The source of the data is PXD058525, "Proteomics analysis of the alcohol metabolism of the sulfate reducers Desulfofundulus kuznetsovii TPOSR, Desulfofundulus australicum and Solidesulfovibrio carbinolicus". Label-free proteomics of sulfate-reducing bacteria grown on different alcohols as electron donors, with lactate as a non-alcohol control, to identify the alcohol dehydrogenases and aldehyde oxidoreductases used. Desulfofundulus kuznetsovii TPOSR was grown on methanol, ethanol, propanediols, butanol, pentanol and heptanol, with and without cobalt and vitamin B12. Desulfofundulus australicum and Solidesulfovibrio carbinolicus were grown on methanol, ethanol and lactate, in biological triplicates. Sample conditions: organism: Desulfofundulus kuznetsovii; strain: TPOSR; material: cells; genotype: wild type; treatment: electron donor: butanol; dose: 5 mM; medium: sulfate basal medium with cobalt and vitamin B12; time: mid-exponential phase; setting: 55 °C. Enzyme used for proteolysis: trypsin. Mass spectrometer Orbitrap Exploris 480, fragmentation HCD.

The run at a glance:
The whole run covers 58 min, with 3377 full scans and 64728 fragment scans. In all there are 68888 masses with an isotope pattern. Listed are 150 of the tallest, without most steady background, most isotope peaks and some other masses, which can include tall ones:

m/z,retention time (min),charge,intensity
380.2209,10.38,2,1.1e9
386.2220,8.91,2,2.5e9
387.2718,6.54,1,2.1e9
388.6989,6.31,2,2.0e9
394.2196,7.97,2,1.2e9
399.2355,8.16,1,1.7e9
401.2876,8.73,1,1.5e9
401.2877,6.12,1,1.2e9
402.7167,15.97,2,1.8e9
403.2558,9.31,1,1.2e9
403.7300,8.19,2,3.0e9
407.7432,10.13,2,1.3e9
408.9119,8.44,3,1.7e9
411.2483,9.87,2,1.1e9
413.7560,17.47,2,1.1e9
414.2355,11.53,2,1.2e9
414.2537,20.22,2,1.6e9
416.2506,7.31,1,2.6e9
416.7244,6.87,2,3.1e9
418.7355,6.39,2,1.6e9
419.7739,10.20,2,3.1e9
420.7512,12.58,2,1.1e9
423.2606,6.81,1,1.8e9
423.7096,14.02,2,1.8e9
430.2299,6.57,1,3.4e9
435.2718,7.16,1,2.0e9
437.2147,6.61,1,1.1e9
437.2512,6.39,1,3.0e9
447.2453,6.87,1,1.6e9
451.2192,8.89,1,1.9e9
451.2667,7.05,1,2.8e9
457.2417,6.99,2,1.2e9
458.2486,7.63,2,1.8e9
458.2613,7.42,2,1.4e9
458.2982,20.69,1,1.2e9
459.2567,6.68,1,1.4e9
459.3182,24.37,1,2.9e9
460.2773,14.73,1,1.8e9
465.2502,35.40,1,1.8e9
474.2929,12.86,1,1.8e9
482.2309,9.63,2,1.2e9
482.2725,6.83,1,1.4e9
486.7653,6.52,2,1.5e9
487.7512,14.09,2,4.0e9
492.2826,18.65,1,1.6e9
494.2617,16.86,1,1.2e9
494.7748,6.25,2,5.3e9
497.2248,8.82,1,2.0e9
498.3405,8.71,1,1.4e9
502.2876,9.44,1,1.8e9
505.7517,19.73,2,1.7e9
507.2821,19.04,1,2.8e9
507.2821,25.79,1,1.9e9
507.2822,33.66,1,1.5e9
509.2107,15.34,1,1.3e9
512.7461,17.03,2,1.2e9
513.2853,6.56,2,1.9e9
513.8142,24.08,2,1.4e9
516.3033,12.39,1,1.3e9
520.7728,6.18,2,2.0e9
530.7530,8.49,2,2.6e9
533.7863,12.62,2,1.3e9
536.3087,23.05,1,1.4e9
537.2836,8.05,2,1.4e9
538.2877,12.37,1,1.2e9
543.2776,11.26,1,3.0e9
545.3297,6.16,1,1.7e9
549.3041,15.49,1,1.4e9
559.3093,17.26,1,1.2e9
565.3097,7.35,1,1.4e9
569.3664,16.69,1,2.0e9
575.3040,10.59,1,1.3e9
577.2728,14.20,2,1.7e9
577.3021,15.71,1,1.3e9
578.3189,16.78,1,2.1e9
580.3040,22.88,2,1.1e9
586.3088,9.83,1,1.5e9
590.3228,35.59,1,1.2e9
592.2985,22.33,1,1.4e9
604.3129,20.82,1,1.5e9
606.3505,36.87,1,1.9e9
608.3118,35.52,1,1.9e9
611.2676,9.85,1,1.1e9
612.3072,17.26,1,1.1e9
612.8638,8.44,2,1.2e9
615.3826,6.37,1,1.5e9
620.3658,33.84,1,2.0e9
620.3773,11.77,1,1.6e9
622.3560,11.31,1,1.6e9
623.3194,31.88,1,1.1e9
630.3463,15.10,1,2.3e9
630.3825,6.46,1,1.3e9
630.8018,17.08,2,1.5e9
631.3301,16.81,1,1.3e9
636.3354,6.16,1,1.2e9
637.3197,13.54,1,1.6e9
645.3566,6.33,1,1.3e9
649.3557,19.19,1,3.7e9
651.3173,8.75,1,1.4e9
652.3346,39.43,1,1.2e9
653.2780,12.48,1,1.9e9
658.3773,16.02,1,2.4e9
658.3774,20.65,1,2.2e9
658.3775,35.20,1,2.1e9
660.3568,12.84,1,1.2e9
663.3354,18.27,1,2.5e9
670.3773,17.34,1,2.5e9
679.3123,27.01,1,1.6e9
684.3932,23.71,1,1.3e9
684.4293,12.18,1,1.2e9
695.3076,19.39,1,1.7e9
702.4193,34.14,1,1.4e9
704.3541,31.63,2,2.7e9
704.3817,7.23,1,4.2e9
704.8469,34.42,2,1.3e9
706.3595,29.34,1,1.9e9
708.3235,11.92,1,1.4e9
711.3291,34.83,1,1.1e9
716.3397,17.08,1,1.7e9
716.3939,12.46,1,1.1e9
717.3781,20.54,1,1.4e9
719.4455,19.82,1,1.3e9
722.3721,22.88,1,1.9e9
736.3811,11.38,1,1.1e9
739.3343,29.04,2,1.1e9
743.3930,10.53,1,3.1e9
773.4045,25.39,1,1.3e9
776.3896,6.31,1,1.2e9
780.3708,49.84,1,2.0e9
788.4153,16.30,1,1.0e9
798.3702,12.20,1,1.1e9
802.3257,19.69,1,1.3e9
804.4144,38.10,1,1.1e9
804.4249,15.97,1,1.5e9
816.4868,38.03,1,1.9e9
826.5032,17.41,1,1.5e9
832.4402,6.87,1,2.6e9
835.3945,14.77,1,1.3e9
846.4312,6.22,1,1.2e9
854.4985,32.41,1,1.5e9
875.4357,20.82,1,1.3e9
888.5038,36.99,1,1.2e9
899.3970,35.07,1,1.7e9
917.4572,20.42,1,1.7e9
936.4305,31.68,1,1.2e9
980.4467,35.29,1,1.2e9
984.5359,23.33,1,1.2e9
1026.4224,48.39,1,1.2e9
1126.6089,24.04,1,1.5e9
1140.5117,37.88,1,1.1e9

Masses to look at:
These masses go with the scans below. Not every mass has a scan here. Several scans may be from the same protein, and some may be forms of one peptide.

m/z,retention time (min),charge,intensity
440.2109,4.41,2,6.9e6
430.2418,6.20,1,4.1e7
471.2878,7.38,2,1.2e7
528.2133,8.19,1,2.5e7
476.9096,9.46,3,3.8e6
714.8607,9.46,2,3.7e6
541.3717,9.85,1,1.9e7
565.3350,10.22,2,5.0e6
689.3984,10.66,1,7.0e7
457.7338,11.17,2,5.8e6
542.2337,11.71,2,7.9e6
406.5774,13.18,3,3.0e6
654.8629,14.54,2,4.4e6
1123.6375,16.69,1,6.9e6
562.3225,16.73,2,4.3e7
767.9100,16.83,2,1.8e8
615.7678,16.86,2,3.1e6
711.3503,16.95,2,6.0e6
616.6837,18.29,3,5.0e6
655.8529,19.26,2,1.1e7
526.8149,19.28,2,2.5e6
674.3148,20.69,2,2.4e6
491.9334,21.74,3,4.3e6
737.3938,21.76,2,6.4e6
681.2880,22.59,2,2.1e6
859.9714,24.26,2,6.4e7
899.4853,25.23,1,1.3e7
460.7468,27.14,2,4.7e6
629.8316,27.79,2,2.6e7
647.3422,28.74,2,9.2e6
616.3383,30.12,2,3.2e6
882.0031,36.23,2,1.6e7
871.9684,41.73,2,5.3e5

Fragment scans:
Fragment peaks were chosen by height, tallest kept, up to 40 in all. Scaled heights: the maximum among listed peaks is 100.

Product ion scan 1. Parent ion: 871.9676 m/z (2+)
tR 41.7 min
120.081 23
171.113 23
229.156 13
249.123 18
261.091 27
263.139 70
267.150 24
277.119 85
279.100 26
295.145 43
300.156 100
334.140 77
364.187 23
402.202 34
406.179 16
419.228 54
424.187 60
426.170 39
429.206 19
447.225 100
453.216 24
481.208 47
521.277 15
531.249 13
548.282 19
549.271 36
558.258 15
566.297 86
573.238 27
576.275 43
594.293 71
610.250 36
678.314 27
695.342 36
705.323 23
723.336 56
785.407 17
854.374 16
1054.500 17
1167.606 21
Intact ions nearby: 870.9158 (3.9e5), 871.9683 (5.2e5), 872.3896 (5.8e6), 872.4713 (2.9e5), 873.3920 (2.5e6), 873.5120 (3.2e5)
Interpreted peaks: 263.139: y2, 364.187: y3, 300.156: b3, 429.206: b4, 785.407: b7, 1054.500: b10, 1167.606: b11, 120.081: F immonium
Likeliest peptide: DALEKVEPGDILVTPF - 0.85 / another sequence or form - 0.15
Source protein: Pyruvate kinase (SAMN02745219_02798, A0A1M6K6L6, Desulfofundulus thermosubterraneus)

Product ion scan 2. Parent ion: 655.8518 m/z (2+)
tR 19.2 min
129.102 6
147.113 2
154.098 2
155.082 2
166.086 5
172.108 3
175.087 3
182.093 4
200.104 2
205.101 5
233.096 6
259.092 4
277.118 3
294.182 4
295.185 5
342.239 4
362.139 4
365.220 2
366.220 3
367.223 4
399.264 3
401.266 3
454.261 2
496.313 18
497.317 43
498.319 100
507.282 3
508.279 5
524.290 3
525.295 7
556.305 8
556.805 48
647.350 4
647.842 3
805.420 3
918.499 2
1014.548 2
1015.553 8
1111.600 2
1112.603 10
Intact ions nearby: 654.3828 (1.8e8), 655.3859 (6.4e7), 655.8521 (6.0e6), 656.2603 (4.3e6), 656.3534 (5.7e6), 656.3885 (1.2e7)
Interpreted peaks: 147.113: y1, 1014.548: y10, 1111.600: y11, 556.305: y11²⁺, 200.104: b2, 129.102: y1-H2O, 182.093: b2-H2O, 172.108: a2
Likeliest peptide: QAPPLEDISGGVK - 0.90
Source protein: Cobyrinate a,c-diamide synthase (cbiA, A0A1M6DAQ9, Desulfofundulus thermosubterraneus)

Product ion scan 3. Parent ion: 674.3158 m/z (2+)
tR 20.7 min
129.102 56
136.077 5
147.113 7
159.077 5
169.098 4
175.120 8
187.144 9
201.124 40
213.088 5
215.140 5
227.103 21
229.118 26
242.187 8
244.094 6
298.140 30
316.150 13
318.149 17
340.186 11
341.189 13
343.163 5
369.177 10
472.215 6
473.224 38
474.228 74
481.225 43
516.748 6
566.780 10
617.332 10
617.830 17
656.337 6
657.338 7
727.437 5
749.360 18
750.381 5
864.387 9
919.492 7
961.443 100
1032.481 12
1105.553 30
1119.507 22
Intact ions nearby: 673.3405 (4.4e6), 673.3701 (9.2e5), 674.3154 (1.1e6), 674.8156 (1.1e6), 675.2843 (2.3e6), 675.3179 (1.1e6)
Interpreted peaks: 175.120: y1, 749.360: y6, 864.387: y7, 961.443: y8, 481.225: y8²⁺, 1032.481: y9, 516.748: y9²⁺, 1119.507: y10, 229.118: b2, 316.150: b3, 472.215: y8-H2O²⁺, 298.140: b3-H2O, 369.177: b4-H2O, 201.124: a2, 159.077: internal SA, 169.098: internal AP, 213.088: internal PD
Likeliest peptide: DLSAPDSMQLDR - 0.98
Source protein: Phosphoenolpyruvate-protein phosphotransferase (SAMN02745219_02478, A0A1M6J0X3, Desulfofundulus thermosubterraneus)

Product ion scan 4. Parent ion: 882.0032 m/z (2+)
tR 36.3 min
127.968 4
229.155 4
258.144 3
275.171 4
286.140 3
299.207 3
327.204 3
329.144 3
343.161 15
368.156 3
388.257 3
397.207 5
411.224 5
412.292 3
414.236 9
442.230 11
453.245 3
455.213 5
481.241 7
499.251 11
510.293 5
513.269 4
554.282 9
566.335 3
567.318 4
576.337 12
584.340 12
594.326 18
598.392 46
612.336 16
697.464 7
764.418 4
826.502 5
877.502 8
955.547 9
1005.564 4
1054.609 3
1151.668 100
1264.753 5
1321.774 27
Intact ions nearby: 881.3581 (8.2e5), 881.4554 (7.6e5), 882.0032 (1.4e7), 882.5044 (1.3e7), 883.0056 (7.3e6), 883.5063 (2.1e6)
Interpreted peaks: 275.171: y2, 388.257: y3, 598.392: y5, 697.464: y6, 826.502: y7, 955.547: y8, 1054.609: y9, 1151.668: y10, 576.337: y10²⁺, 1264.753: y11, 1321.774: y12, 286.140: b3, 343.161: b4, 442.230: b5, 499.251: b6, 612.336: b7, 481.241: b6-H2O, 594.326: b7-H2O, 258.144: a3, 414.236: a5, 584.340: a7, 327.204: internal LGVG, 455.213: internal PVEE, 554.282: internal PVEEV
Likeliest peptide: GDLGVGLPVEEVPLIQK - 0.99
Source protein: Pyruvate kinase (SAMN02745219_02798, A0A1M6K6L6, Desulfofundulus thermosubterraneus)

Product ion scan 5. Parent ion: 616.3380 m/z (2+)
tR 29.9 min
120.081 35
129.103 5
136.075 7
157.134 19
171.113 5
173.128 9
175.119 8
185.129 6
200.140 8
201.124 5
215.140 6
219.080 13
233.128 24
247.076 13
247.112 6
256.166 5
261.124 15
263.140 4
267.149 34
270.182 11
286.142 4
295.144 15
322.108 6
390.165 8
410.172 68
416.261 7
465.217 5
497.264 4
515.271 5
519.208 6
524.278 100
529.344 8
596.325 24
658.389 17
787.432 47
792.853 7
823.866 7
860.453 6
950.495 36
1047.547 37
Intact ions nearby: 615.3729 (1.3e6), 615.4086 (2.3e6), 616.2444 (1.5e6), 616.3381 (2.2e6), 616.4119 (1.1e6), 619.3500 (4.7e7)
Interpreted peaks: 175.119: y1, 416.261: y3, 529.344: y4, 658.389: y5, 787.432: y6, 950.495: y7, 1047.547: y8, 524.278: y8²⁺, 185.129: b2, 515.271: y8-H2O²⁺, 157.134: a2, 233.128: internal PY-CO, 261.124: internal PY, 390.165: internal PYE, 519.208: internal PYEE, 136.075: Y immonium
Likeliest peptide: ALPYEEILQR - 0.99
Source protein: Pyruvate kinase (SAMN02745219_02798, A0A1M6K6L6, Desulfofundulus thermosubterraneus)

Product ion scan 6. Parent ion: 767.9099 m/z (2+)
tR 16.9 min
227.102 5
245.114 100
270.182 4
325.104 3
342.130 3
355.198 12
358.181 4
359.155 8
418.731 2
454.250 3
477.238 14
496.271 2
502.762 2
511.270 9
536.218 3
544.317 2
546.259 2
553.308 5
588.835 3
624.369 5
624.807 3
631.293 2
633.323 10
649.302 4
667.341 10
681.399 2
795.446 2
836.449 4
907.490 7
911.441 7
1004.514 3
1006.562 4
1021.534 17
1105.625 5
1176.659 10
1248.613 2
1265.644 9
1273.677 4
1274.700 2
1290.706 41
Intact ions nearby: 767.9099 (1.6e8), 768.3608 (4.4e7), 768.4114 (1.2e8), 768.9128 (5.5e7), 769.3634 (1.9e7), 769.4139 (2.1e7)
Interpreted peaks: 245.114: y2, 359.155: y3, 911.441: y9, 1265.644: y12, 633.323: y12²⁺, 270.182: b3, 496.271: b5, 624.369: b6, 1006.562: b10, 1105.625: b11, 553.308: b11²⁺, 1176.659: b12, 588.835: b12²⁺, 1290.706: b13, 227.102: y2-H2O, 342.130: y3-NH3, 1021.534: y10-H2O, 511.270: y10-H2O²⁺, 1248.613: y12-NH3, 624.807: y12-NH3²⁺, 544.317: b11-H2O²⁺, 1273.677: b13-NH3, 355.198: internal PEK
Likeliest peptide: VGLPEKPPSTVANPE - 0.99
Source protein: CoB--CoM heterodisulfide reductase subunit C (SAMN02745218_02307, A0A1M5BTE5, Desulfofundulus australicus)

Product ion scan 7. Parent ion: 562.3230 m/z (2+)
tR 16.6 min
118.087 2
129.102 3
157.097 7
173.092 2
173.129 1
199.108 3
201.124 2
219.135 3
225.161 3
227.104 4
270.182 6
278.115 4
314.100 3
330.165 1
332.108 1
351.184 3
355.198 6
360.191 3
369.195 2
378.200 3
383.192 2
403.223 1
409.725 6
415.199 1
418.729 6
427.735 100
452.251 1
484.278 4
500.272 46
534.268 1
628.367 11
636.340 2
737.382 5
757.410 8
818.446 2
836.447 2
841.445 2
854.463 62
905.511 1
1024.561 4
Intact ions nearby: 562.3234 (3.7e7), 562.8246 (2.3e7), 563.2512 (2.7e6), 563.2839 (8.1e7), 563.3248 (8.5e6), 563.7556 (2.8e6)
Against scan 6, the neutral mass is about 411.17 Da lighter. The peaks in common include that scan's b3. Moved by the same mass, divided by the ion's charge: that scan's y9 to 500.272 (y5 here), y12 to 854.463 (y8 here), y12²⁺ to 427.735 (y8²⁺ here).
Interpreted peaks: 118.087: y1, 219.135: y2, 403.223: y4, 500.272: y5, 628.367: y6, 757.410: y7, 854.463: y8, 427.735: y8²⁺, 484.278: y9²⁺, 1024.561: y10, 157.097: b2, 270.182: b3, 905.511: b9, 201.124: y2-H2O, 836.447: y8-H2O, 418.729: y8-H2O²⁺, 129.102: a2, 199.108: internal PE-CO, 227.104: internal PE, 355.198: internal PEK, 383.192: internal PPST, 452.251: internal PEKP, 636.340: internal PEKPPS
Likeliest peptide: VGLPEKPPSTV - 0.99
Source protein: CoB--CoM heterodisulfide reductase subunit C (SAMN02745218_02307, A0A1M5BTE5, Desulfofundulus australicus)

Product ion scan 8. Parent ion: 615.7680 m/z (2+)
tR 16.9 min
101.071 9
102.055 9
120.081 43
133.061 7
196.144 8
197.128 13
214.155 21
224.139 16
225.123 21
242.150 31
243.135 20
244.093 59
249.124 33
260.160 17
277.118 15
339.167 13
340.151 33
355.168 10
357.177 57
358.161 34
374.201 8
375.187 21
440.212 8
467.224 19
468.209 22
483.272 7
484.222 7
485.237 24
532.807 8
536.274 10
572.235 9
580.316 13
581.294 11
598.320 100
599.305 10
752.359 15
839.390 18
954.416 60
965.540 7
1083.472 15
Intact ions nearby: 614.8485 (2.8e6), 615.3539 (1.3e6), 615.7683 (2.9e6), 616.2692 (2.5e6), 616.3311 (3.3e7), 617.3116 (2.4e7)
Interpreted peaks: 580.316: y4, 752.359: y6, 839.390: y7, 954.416: y8, 1083.472: y9, 277.118: b2, 339.167: y5-H2O²⁺, 249.124: a2, 102.055: E immonium, 120.081: F immonium
Likeliest peptide: FEDSGDEYLR - 0.99
Source protein: Phosphoenolpyruvate-protein phosphotransferase (SAMN02745219_02478, A0A1M6J0X3, Desulfofundulus thermosubterraneus)

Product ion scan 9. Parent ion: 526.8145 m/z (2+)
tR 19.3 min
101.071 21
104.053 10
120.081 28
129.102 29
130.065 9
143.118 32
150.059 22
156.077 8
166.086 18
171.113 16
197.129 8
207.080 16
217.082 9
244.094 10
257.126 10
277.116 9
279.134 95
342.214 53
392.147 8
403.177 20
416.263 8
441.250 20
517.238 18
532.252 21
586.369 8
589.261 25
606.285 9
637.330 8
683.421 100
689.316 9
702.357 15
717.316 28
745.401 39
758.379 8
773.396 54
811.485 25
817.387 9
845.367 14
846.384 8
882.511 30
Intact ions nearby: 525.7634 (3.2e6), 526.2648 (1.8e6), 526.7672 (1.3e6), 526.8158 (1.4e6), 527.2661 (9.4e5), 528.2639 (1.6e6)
Interpreted peaks: 416.263: y4, 586.369: y6, 683.421: y7, 342.214: y7²⁺, 811.485: y9, 882.511: y10, 171.113: b2, 143.118: a2
Likeliest peptide: GIAGAPGIAIGR - 0.90
Source protein: Phosphoenolpyruvate-protein phosphotransferase (SAMN02745219_02478, A0A1M6J0X3, Desulfofundulus thermosubterraneus)

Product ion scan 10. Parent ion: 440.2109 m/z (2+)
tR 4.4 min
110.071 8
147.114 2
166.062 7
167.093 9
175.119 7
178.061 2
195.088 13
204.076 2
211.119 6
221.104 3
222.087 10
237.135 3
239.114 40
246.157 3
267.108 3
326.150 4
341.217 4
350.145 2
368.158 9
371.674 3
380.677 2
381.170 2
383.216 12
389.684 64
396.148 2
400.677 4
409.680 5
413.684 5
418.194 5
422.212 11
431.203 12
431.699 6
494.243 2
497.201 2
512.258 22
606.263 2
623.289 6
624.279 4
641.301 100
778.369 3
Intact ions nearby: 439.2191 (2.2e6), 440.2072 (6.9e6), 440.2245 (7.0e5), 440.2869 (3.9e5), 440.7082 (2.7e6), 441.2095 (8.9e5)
Interpreted peaks: 175.119: y1, 246.157: y2, 383.216: y3, 512.258: y4, 641.301: y5, 389.684: y6²⁺, 239.114: b2, 368.158: b3, 497.201: b4, 494.243: y4-H2O, 623.289: y5-H2O, 624.279: y5-NH3, 380.677: y6-H2O²⁺, 381.170: y6-NH3²⁺, 221.104: b2-H2O, 350.145: b3-H2O, 211.119: a2, 431.203: parent-H2O²⁺, 431.699: parent-NH3²⁺, 267.108: internal HE, 110.071: H immonium
Likeliest peptide: THEEHAR - 0.90
Source protein: Pyruvate kinase (SAMN02745219_02798, A0A1M6K6L6, Desulfofundulus thermosubterraneus)

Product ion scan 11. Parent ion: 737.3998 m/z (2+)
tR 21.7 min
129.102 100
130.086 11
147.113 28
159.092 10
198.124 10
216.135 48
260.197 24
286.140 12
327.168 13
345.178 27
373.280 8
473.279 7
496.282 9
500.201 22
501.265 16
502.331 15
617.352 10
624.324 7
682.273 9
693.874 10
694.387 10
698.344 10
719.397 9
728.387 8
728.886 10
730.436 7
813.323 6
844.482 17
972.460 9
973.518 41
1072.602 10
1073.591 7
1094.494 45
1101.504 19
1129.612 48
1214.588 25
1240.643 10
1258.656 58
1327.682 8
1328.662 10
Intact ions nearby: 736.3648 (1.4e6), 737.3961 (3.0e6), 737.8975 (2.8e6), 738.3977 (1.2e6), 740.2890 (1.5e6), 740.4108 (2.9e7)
Interpreted peaks: 147.113: y1, 260.197: y2, 373.280: y3, 502.331: y4, 617.352: y5, 730.436: y6, 844.482: y7, 973.518: y8, 1072.602: y9, 1129.612: y10, 1258.656: y11, 693.874: y12²⁺, 216.135: b2, 345.178: b3, 501.265: b5, 972.460: b9, 1101.504: b10, 1214.588: b11, 1327.682: b12, 129.102: y1-H2O, 130.086: y1-NH3, 1240.643: y11-H2O, 198.124: b2-H2O, 327.168: b3-H2O, 728.387: parent-H2O²⁺, 728.886: parent-NH3²⁺, 286.140: internal EGV
Likeliest peptide: SKEGVENLDEIIK - 0.90
Source protein: Pyruvate kinase (SAMN02745219_02798, A0A1M6K6L6, Desulfofundulus thermosubterraneus)

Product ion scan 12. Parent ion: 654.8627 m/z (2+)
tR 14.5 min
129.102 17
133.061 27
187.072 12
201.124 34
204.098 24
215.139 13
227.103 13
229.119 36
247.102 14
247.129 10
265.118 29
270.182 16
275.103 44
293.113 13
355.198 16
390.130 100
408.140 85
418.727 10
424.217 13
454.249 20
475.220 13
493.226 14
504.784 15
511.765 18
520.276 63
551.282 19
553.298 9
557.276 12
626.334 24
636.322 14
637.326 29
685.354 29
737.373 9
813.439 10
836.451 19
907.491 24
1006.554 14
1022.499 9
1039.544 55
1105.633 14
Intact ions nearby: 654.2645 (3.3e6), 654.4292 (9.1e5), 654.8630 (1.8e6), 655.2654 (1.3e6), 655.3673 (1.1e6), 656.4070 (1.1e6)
Compared with scan 7, the neutral mass is about 185.08 Da heavier. Recurring here: scan 7's b3. Moved by the same mass, divided by the ion's charge: that scan's y5 to 685.354 (y7 here), y6 to 813.439 (y8 here), y8 to 1039.544 (y10 here), y8²⁺ to 520.276 (y10²⁺ here).
Interpreted peaks: 133.061: y1, 204.098: y2, 685.354: y7, 813.439: y8, 1039.544: y10, 520.276: y10²⁺, 270.182: b3, 1006.554: b10, 1105.633: b11, 187.072: y2-NH3, 511.765: y10-NH3²⁺, 129.102: a2, 355.198: internal PEK, 553.298: internal PPSTVA
Likeliest peptide: VGLPEKPPSTVAN - 0.99
Source protein: CoB--CoM heterodisulfide reductase subunit C (SAMN02745218_02307, A0A1M5BTE5, Desulfofundulus australicus)

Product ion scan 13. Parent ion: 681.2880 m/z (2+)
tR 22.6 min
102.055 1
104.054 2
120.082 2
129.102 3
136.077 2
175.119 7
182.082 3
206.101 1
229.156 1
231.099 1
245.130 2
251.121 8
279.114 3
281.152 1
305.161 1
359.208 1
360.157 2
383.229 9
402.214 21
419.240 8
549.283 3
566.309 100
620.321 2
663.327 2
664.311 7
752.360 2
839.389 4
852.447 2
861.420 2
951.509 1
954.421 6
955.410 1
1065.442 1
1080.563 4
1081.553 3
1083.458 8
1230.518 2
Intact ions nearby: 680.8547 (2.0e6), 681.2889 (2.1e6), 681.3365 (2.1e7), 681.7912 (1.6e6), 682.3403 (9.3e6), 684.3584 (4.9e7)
Compared with scan 8, the neutral mass is about 131.04 Da heavier. The peaks in common include scan 8's y6, y7, y8 and y9.
Interpreted peaks: 175.119: y1, 752.360: y6, 839.389: y7, 954.421: y8, 1083.458: y9, 1230.518: y10, 279.114: b2, 1065.442: y9-H2O, 251.121: a2, 102.055: E immonium, 104.054: M immonium, 120.082: F immonium, 136.077: Y immonium
Likeliest peptide: MFEDSGDEYLR - 0.99
Source protein: Phosphoenolpyruvate-protein phosphotransferase (SAMN02745219_02478, A0A1M6J0X3, Desulfofundulus thermosubterraneus)

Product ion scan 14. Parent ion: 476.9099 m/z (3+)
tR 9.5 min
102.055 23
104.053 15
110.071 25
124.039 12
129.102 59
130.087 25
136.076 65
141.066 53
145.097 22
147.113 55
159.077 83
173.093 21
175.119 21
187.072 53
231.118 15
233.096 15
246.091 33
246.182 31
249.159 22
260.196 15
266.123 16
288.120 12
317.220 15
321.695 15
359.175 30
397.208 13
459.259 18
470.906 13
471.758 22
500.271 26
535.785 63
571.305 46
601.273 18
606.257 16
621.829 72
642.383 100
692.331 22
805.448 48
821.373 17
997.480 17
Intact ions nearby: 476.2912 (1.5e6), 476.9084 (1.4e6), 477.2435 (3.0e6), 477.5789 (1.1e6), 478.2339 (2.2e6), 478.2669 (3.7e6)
Interpreted peaks: 147.113: y1, 246.182: y2, 317.220: y3, 642.383: y6, 321.695: y6²⁺, 805.448: y7, 471.758: y8²⁺, 500.271: y9²⁺, 535.785: y10²⁺, 571.305: y11²⁺, 621.829: y12²⁺, 187.072: b2, 288.120: b3, 129.102: y1-H2O, 130.087: y1-NH3, 159.077: a2, 470.906: parent-H2O³⁺, 145.097: internal TA-CO, 173.093: internal TA, 266.123: internal AGH, 397.208: internal PVEA, 102.055: E immonium, 110.071: H immonium, 136.076: Y immonium
Likeliest peptide: GETAAGHYPVEAVK - 0.99
Source protein: Pyruvate kinase (SAMN02745219_02798, A0A1M6K6L6, Desulfofundulus thermosubterraneus)

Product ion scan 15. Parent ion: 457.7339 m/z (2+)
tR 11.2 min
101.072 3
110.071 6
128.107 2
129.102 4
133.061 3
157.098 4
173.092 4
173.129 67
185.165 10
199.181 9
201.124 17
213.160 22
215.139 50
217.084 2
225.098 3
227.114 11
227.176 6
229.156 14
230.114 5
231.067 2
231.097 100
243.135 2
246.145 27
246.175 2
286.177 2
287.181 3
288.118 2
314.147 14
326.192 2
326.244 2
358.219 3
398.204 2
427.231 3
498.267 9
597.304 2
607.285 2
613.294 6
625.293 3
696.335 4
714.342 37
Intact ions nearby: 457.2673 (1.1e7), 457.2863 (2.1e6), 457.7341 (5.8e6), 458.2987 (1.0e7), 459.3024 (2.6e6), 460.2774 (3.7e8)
Interpreted peaks: 227.114: y2, 314.147: y3, 427.231: y4, 498.267: y5, 613.294: y6, 714.342: y7, 201.124: b2, 696.335: y7-H2O, 398.204: y8-H2O²⁺, 173.129: a2, 288.118: internal TDA, 110.071: H immonium
Likeliest peptide: TVTDAISHA - 0.99
Source protein: Pyruvate kinase (SAMN02745219_02798, A0A1M6K6L6, Desulfofundulus thermosubterraneus)

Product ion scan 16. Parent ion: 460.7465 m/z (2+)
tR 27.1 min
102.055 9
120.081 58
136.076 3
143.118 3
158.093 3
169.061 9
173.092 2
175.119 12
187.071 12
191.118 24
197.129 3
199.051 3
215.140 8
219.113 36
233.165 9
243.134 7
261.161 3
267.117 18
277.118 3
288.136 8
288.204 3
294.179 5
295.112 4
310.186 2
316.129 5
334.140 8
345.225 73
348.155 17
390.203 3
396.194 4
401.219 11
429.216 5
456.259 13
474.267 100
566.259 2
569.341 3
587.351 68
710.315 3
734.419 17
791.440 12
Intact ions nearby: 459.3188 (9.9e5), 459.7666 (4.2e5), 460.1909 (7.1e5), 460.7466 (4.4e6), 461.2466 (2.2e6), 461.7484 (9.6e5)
Interpreted peaks: 175.119: y1, 288.204: y2, 345.225: y3, 474.267: y4, 587.351: y5, 294.179: y5²⁺, 734.419: y6, 791.440: y7, 187.071: b2, 334.140: b3, 158.093: y1-NH3, 456.259: y4-H2O, 569.341: y5-H2O, 169.061: b2-H2O, 316.129: b3-H2O, 429.216: b4-H2O, 102.055: a1, 215.140: internal LE-CO, 233.165: internal FL-CO, 243.134: internal LE, 261.161: internal FL, 390.203: internal FLE, 120.081: F immonium
Likeliest peptide: EGFLEGLR - 0.99
Source protein: Glutamate-1-semialdehyde 2,1-aminomutase (hemL, A0A1M6L7K0, Desulfofundulus thermosubterraneus)

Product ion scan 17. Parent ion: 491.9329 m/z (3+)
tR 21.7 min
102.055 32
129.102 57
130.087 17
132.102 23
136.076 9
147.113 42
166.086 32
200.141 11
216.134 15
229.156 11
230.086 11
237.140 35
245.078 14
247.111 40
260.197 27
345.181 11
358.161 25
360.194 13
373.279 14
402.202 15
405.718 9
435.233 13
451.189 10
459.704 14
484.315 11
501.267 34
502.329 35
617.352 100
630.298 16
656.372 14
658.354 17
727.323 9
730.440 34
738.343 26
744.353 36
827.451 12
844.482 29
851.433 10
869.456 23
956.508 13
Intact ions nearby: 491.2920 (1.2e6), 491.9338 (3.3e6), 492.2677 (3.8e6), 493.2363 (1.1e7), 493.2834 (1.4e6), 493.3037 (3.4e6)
Same neutral mass as scan 11, at another charge and at about the same time. The peaks in common include that scan's b5, y1, y2, y3, y4, y5, y6 and y7.
Interpreted peaks: 147.113: y1, 260.197: y2, 373.279: y3, 502.329: y4, 617.352: y5, 730.440: y6, 844.482: y7, 216.134: b2, 345.181: b3, 402.202: b4, 501.267: b5, 630.298: b6, 744.353: b7, 129.102: y1-H2O, 130.087: y1-NH3, 484.315: y4-H2O, 827.451: y7-NH3, 956.508: y8-NH3, 727.323: b7-NH3, 245.078: internal DE, 358.161: internal LDE, 102.055: E immonium
Likeliest peptide: SKEGVENLDEIIK - 0.99
Source protein: Pyruvate kinase (SAMN02745219_02798, A0A1M6K6L6, Desulfofundulus thermosubterraneus)

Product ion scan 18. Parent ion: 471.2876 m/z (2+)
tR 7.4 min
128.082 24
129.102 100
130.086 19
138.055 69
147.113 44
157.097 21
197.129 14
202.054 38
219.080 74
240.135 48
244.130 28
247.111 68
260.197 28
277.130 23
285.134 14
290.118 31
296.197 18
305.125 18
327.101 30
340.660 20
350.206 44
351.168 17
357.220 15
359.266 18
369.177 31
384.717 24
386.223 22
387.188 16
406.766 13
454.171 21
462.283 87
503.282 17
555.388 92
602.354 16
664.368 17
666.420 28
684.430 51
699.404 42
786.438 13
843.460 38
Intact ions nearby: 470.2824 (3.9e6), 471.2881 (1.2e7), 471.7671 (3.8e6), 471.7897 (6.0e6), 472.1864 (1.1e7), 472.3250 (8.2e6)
Interpreted peaks: 147.113: y1, 260.197: y2, 359.266: y3, 555.388: y5, 684.430: y6, 406.766: y7²⁺, 387.188: b3, 129.102: y1-H2O, 130.086: y1-NH3, 666.420: y6-H2O, 240.135: b2-H2O, 369.177: b3-H2O, 664.368: b6-H2O, 462.283: parent-H2O²⁺, 296.197: internal PVV
Likeliest peptide: EKEPVVLK - 0.99
Source protein: Pyruvate kinase (SAMN02745219_02798, A0A1M6K6L6, Desulfofundulus thermosubterraneus)

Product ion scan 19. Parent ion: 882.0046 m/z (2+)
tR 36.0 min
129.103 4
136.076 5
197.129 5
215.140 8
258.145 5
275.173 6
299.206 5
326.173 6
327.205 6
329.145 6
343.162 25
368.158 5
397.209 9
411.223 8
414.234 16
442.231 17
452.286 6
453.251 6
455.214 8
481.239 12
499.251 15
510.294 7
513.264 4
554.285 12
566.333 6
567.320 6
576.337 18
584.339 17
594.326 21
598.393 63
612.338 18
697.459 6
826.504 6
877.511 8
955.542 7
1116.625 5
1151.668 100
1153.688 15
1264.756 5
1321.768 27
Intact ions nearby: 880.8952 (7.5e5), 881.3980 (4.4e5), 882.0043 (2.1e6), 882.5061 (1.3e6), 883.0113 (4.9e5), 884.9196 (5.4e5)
The same precursor as scan 4 and at about the same time. Recurring here: that scan's y5, y6, y7, y8, y10, y10²⁺, y11 and y12.
Interpreted peaks: 275.173: y2, 598.393: y5, 697.459: y6, 826.504: y7, 955.542: y8, 1151.668: y10, 576.337: y10²⁺, 1264.756: y11, 1321.768: y12, 343.162: b4, 442.231: b5, 499.251: b6, 612.338: b7, 129.103: y1-H2O, 481.239: b6-H2O, 594.326: b7-H2O, 258.145: a3, 414.234: a5, 584.339: a7, 197.129: internal PV, 326.173: internal PVE, 327.205: internal LGVG, 452.286: internal PLIQ, 455.214: internal PVEE, 554.285: internal PVEEV
Likeliest peptide: GDLGVGLPVEEVPLIQK - 0.99
Source protein: Pyruvate kinase (SAMN02745219_02798, A0A1M6K6L6, Desulfofundulus thermosubterraneus)

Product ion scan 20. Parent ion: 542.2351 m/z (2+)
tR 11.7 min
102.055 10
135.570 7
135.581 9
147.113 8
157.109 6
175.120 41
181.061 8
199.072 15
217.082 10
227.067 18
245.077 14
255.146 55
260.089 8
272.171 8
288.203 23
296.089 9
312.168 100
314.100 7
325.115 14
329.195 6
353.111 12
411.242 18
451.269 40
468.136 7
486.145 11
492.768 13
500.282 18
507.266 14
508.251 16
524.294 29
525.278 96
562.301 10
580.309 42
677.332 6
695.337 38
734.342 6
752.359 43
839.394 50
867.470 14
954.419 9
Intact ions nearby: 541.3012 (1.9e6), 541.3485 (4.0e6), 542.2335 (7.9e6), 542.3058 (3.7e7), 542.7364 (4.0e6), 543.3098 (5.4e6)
Against scan 8, the neutral mass is about 147.07 Da lighter. Shared peaks include scan 8's y4, y6, y7 and y8.
Interpreted peaks: 175.120: y1, 288.203: y2, 451.269: y3, 580.309: y4, 695.337: y5, 752.359: y6, 839.394: y7, 954.419: y8, 245.077: b2, 157.109: y1-H2O, 562.301: y4-H2O, 677.332: y5-H2O, 734.342: y6-H2O, 227.067: b2-H2O, 314.100: b3-H2O, 486.145: b5-H2O, 102.055: a1, 217.082: a2, 260.089: internal DSG
Likeliest peptide: EDSGDEYLR - 0.99
Source protein: Phosphoenolpyruvate-protein phosphotransferase (SAMN02745219_02478, A0A1M6J0X3, Desulfofundulus thermosubterraneus)

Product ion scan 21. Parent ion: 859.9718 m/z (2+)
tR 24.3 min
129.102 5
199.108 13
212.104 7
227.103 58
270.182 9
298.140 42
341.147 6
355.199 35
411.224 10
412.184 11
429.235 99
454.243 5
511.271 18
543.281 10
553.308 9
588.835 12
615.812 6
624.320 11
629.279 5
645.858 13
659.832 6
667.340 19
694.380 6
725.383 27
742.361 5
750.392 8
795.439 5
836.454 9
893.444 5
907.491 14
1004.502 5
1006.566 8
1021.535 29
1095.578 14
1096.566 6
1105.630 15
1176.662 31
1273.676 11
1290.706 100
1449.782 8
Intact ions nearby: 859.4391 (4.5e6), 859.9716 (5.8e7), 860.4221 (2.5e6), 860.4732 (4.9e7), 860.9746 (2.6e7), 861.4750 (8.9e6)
Against scan 6, this peptide measures about 184.12 Da heavier. The peaks in common include that scan's b3, b10, b11, b12, b12²⁺ and b13. Moved by the same mass, divided by the ion's charge: that scan's y2 to 429.235 (y4 here), y3 to 543.281 (y5 here), y9 to 1095.578 (y11 here), y12 to 1449.782 (y14 here), y12²⁺ to 725.383 (y14²⁺ here).
Interpreted peaks: 429.235: y4, 543.281: y5, 1095.578: y11, 1449.782: y14, 725.383: y14²⁺, 270.182: b3, 1006.566: b10, 1105.630: b11, 1176.662: b12, 588.835: b12²⁺, 1290.706: b13, 645.858: b13²⁺, 694.380: b14²⁺, 411.224: y4-H2O, 1273.676: b13-NH3, 750.392: b15-NH3²⁺, 129.102: a2, 199.108: internal PE-CO, 212.104: internal NP, 227.103: internal PE, 298.140: internal PEA, 341.147: internal NPE, 355.199: internal PEK, 412.184: internal ANPE
Likeliest peptide: VGLPEKPPSTVANPEAL - 0.90
Source protein: CoB--CoM heterodisulfide reductase subunit C (SAMN02745218_02307, A0A1M5BTE5, Desulfofundulus australicus)

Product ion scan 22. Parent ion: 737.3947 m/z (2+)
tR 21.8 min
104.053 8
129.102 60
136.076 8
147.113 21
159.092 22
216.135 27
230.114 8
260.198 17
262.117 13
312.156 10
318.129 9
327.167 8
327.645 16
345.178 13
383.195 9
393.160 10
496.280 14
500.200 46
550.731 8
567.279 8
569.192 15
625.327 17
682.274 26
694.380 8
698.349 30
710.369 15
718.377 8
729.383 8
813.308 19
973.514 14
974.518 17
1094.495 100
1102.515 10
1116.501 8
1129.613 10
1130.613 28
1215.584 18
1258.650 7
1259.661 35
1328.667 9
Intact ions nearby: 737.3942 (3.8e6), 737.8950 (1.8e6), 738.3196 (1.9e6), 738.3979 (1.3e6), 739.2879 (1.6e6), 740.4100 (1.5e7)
The same neutral mass as scan 17, at another charge and at about the same time. Recurring here: that scan's b2, b3, y1 and y2.
Interpreted peaks: 147.113: y1, 260.198: y2, 973.514: y8, 1129.613: y10, 1258.650: y11, 216.135: b2, 345.178: b3, 129.102: y1-H2O, 327.167: b3-H2O, 974.518: y8+i
Likeliest peptide: SKEGVENLDEIIK - 0.90
Source protein: Pyruvate kinase (SAMN02745219_02798, A0A1M6K6L6, Desulfofundulus thermosubterraneus)

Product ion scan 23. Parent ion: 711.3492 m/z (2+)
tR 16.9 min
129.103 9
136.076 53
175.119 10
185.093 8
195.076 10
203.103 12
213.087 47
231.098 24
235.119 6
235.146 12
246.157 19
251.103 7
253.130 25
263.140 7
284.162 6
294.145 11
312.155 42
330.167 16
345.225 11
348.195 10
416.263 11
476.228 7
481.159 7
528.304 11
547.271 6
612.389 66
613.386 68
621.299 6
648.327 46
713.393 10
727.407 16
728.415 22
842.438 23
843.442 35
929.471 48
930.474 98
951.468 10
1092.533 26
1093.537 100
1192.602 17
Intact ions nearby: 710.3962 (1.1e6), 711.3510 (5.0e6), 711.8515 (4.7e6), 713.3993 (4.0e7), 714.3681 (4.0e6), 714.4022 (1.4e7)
Interpreted peaks: 175.119: y1, 246.157: y2, 345.225: y3, 416.263: y4, 612.389: y6, 727.407: y7, 842.438: y8, 929.471: y9, 1092.533: y10, 231.098: b2, 330.167: b3, 213.087: b2-H2O, 312.155: b3-H2O, 203.103: a2, 235.146: internal VY-CO, 251.103: internal YS, 263.140: internal VY, 481.159: internal YSDD, 136.076: Y immonium
Likeliest peptide: ETVYSDDPVAVAR - 0.99
Source protein: 1-(5-phosphoribosyl)-5-[(5-phosphoribosylamino)methylideneamino] imidazole-4-carboxamide isomerase (hisA, A0A1M6IUJ5, Desulfofundulus thermosubterraneus)

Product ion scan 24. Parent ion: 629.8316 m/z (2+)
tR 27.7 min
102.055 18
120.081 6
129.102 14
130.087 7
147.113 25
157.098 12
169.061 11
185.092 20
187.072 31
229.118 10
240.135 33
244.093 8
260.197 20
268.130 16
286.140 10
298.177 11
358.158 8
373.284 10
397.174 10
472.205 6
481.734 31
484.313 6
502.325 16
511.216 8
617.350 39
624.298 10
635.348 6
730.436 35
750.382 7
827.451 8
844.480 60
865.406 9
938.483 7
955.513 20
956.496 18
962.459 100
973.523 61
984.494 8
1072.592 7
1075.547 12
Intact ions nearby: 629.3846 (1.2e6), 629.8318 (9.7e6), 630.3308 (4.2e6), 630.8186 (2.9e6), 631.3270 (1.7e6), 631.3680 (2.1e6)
Compared with scan 22, this peptide measures about 215.13 Da lighter. Shared peaks include scan 22's y1, y2 and y8.
Interpreted peaks: 147.113: y1, 260.197: y2, 373.284: y3, 502.325: y4, 617.350: y5, 730.436: y6, 844.480: y7, 973.523: y8, 1072.592: y9, 187.072: b2, 286.140: b3, 129.102: y1-H2O, 130.087: y1-NH3, 484.313: y4-H2O, 827.451: y7-NH3, 955.513: y8-H2O, 956.496: y8-NH3, 169.061: b2-H2O, 268.130: b3-H2O, 397.174: b4-H2O, 511.216: b5-H2O, 624.298: b6-H2O, 102.055: a1, 157.098: internal GV, 229.118: internal VE, 244.093: internal EN, 472.205: internal ENLD
Likeliest peptide: EGVENLDEIIK - 0.99
Source protein: Pyruvate kinase (SAMN02745219_02798, A0A1M6K6L6, Desulfofundulus thermosubterraneus)

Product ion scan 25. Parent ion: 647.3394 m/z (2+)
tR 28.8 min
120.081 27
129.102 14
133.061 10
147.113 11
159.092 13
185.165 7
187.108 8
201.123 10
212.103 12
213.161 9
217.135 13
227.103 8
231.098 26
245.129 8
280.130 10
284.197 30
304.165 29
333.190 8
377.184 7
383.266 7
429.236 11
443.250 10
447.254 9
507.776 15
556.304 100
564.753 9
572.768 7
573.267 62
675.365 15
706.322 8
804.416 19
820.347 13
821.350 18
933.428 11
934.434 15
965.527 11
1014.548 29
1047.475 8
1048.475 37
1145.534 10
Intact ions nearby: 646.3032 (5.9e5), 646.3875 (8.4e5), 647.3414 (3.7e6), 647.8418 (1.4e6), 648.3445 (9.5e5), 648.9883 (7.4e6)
Compared with scan 2, this peptide measures about 17.02 Da lighter. Recurring here: scan 2's y1, y10 and y11²⁺.
Interpreted peaks: 147.113: y1, 447.254: y5, 675.365: y7, 804.416: y8, 1014.548: y10, 507.776: y10²⁺, 556.304: y11²⁺, 280.130: b3, 377.184: b4, 934.434: b9, 129.102: y1-H2O
Likeliest peptide: [-17.0265]-QAPPLEDISGGVK - 0.99
Source protein: Cobyrinate a,c-diamide synthase (cbiA, A0A1M6DAQ9, Desulfofundulus thermosubterraneus)

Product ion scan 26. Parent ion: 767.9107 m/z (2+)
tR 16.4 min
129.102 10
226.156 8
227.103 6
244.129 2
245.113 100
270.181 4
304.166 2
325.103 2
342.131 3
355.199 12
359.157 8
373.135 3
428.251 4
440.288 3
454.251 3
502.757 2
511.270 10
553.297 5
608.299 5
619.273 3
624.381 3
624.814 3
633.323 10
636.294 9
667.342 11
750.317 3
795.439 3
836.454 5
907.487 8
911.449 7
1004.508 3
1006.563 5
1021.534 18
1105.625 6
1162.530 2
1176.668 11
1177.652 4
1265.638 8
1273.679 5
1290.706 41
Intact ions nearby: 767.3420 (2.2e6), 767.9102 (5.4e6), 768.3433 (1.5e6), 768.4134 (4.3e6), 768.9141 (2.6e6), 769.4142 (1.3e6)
The same precursor as scan 6. The peaks in common include that scan's b11, b12, b13, y2, y3, y9, y12 and y12²⁺.
Interpreted peaks: 245.113: y2, 359.157: y3, 911.449: y9, 1265.638: y12, 633.323: y12²⁺, 270.181: b3, 1006.563: b10, 1105.625: b11, 1176.668: b12, 1290.706: b13, 227.103: y2-H2O, 342.131: y3-NH3, 1021.534: y10-H2O, 511.270: y10-H2O²⁺, 624.814: y12-NH3²⁺, 1273.679: b13-NH3, 129.102: a2, 226.156: internal KP, 355.199: internal PEK, 553.297: internal PPSTVA
Likeliest peptide: VGLPEKPPSTVANPE - 0.90
Source protein: CoB--CoM heterodisulfide reductase subunit C (SAMN02745218_02307, A0A1M5BTE5, Desulfofundulus australicus)

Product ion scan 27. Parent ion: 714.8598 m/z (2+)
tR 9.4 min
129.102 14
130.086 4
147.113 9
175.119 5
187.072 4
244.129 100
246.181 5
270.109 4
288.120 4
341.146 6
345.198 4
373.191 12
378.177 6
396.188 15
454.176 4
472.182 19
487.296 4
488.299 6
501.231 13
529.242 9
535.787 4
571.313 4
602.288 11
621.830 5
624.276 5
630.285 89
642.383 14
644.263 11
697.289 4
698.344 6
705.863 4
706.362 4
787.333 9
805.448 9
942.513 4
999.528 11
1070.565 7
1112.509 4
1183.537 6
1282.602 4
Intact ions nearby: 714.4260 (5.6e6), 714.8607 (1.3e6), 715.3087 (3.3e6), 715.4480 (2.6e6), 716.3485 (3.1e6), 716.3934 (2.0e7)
The same neutral mass as scan 14, in a different charge state and at about the same time. The peaks in common include that scan's b3, y1, y2, y6, y7, y10²⁺, y11²⁺ and y12²⁺.
Interpreted peaks: 147.113: y1, 246.181: y2, 642.383: y6, 805.448: y7, 942.513: y8, 999.528: y9, 1070.565: y10, 535.787: y10²⁺, 571.313: y11²⁺, 621.830: y12²⁺, 187.072: b2, 288.120: b3, 624.276: b7, 787.333: b8, 1112.509: b11, 1183.537: b12, 1282.602: b13, 129.102: y1-H2O, 130.086: y1-NH3, 270.109: b3-H2O, 341.146: b4-H2O, 705.863: parent-H2O²⁺, 244.129: internal TAA, 706.362: parent-H2O²⁺+i
Likeliest peptide: GETAAGHYPVEAVK - 0.99
Source protein: Pyruvate kinase (SAMN02745219_02798, A0A1M6K6L6, Desulfofundulus thermosubterraneus)

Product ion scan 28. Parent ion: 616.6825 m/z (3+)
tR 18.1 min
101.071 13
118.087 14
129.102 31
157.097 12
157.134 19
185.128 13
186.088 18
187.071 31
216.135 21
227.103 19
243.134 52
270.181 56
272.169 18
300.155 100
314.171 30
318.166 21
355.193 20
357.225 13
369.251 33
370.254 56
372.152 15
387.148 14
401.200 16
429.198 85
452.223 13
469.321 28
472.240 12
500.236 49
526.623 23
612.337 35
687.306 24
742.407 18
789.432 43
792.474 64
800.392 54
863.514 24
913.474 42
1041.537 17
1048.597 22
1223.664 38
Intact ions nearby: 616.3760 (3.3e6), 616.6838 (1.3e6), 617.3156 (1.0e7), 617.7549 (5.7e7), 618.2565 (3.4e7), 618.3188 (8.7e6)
Interpreted peaks: 742.407: y7, 1223.664: y12, 612.337: y12²⁺, 789.432: y15²⁺, 526.623: y15³⁺, 157.097: b2, 270.181: b3, 129.102: a2
Likeliest peptide: VGLPEKPPSTVANPEALK with an M+1 precursor - 0.60 / another sequence or form - 0.40
Source protein: CoB--CoM heterodisulfide reductase subunit C (SAMN02745218_02307, A0A1M5BTE5, Desulfofundulus australicus), if the peptide is right

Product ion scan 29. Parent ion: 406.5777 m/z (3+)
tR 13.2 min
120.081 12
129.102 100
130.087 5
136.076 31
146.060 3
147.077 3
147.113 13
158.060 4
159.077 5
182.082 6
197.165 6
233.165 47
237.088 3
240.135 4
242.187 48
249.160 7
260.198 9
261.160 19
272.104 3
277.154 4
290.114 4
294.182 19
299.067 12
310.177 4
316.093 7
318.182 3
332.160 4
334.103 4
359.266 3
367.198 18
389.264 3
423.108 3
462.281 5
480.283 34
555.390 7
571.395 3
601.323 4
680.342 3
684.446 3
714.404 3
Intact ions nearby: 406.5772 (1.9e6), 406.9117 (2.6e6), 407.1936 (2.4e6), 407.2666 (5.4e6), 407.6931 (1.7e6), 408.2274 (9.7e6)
Compared with scan 18, the neutral mass is about 276.15 Da heavier. Recurring here: that scan's y1, y2, y3 and y5.
Interpreted peaks: 147.113: y1, 260.198: y2, 359.266: y3, 555.390: y5, 277.154: b2, 129.102: y1-H2O, 130.087: y1-NH3, 242.187: y2-H2O, 462.281: y8-H2O²⁺, 249.160: a2, 136.076: Y immonium
Likeliest peptide: YLEKEPVVLK - 0.85 / another sequence or form - 0.15
Source protein: Pyruvate kinase (SAMN02745219_02798, A0A1M6K6L6, Desulfofundulus thermosubterraneus)

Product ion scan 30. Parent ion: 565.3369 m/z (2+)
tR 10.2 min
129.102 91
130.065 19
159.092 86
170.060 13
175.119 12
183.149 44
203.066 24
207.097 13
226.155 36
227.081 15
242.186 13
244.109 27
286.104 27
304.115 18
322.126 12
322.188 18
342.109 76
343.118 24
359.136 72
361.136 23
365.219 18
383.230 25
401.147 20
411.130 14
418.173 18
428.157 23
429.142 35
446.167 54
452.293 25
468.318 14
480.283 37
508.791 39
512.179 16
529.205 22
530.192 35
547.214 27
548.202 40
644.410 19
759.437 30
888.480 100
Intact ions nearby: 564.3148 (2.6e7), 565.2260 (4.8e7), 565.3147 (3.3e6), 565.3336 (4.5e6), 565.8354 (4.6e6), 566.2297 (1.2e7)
Interpreted peaks: 175.119: y1, 644.410: y6, 759.437: y7, 888.480: y8, 508.791: y9²⁺, 242.186: b2
Likeliest peptide: LKEDSIVVAR - 0.90
Source protein: Phosphoenolpyruvate-protein phosphotransferase (SAMN02745219_02478, A0A1M6J0X3, Desulfofundulus thermosubterraneus)

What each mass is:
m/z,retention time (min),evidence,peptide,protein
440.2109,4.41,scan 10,THEEHAR,Pyruvate kinase (A0A1M6K6L6)
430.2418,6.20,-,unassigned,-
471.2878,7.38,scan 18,EKEPVVLK,Pyruvate kinase (A0A1M6K6L6)
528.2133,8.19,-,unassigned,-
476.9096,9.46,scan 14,GETAAGHYPVEAVK,Pyruvate kinase (A0A1M6K6L6)
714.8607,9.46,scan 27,GETAAGHYPVEAVK,Pyruvate kinase (A0A1M6K6L6)
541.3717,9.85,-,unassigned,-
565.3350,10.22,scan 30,LKEDSIVVAR,Phosphoenolpyruvate-protein phosphotransferase (A0A1M6J0X3)
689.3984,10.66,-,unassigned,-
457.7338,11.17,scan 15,TVTDAISHA,Pyruvate kinase (A0A1M6K6L6)
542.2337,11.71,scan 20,EDSGDEYLR,Phosphoenolpyruvate-protein phosphotransferase (A0A1M6J0X3)
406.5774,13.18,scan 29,YLEKEPVVLK,Pyruvate kinase (A0A1M6K6L6)
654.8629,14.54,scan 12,VGLPEKPPSTVAN,CoB--CoM heterodisulfide reductase subunit C (A0A1M5BTE5)
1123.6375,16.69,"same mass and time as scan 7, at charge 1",VGLPEKPPSTV,CoB--CoM heterodisulfide reductase subunit C (A0A1M5BTE5)
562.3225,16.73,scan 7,VGLPEKPPSTV,CoB--CoM heterodisulfide reductase subunit C (A0A1M5BTE5)
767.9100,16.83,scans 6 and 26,VGLPEKPPSTVANPE,CoB--CoM heterodisulfide reductase subunit C (A0A1M5BTE5)
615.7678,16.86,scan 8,FEDSGDEYLR,Phosphoenolpyruvate-protein phosphotransferase (A0A1M6J0X3)
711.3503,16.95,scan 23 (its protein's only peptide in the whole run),ETVYSDDPVAVAR,hisA (rests on one peptide)
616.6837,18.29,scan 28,VGLPEKPPSTVANPEALK with an M+1 precursor (uncertain),"CoB--CoM heterodisulfide reductase subunit C (A0A1M5BTE5), if the peptide is right"
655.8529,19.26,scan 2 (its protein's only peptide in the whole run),QAPPLEDISGGVK,cbiA (rests on one peptide)
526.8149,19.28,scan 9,GIAGAPGIAIGR,Phosphoenolpyruvate-protein phosphotransferase (A0A1M6J0X3)
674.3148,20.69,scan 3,DLSAPDSMQLDR,Phosphoenolpyruvate-protein phosphotransferase (A0A1M6J0X3)
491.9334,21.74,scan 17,SKEGVENLDEIIK,Pyruvate kinase (A0A1M6K6L6)
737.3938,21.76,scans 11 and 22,SKEGVENLDEIIK,Pyruvate kinase (A0A1M6K6L6)
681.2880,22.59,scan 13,MFEDSGDEYLR,Phosphoenolpyruvate-protein phosphotransferase (A0A1M6J0X3)
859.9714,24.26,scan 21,VGLPEKPPSTVANPEAL,CoB--CoM heterodisulfide reductase subunit C (A0A1M5BTE5)
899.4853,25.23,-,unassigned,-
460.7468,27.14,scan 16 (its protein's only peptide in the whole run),EGFLEGLR,hemL (rests on one peptide)
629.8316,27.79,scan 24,EGVENLDEIIK,Pyruvate kinase (A0A1M6K6L6)
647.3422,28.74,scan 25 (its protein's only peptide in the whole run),[-17.0265]-QAPPLEDISGGVK,cbiA (rests on one peptide)
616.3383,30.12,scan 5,ALPYEEILQR,Pyruvate kinase (A0A1M6K6L6)
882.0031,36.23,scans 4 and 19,GDLGVGLPVEEVPLIQK,Pyruvate kinase (A0A1M6K6L6)
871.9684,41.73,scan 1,DALEKVEPGDILVTPF,Pyruvate kinase (A0A1M6K6L6)

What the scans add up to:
- Scans 1, 4, 5, 10, 11, 14, 15, 17, 18, 19, 22, 24, 27 and 29: 10 peptides of Pyruvate kinase (SAMN02745219_02798, A0A1M6K6L6, Desulfofundulus thermosubterraneus). These scans cover residues 39-45, 76-85, 220-232, 242-258, 310-323, 335-344, 352-360 and 497-512 of its 583 residues.
- Scans 3, 8, 9, 13, 20 and 30: 6 peptides of Phosphoenolpyruvate-protein phosphotransferase (SAMN02745219_02478, A0A1M6J0X3, Desulfofundulus thermosubterraneus). These scans cover residues 4-15, 113-123 and 151-172 of its 575 residues.
- Scans 6, 7, 12, 21 and 26: 4 peptides of CoB--CoM heterodisulfide reductase subunit C (SAMN02745218_02307, A0A1M5BTE5, Desulfofundulus australicus). These scans cover residues 143-159 of its 184 residues. Scan 28 may belong here too.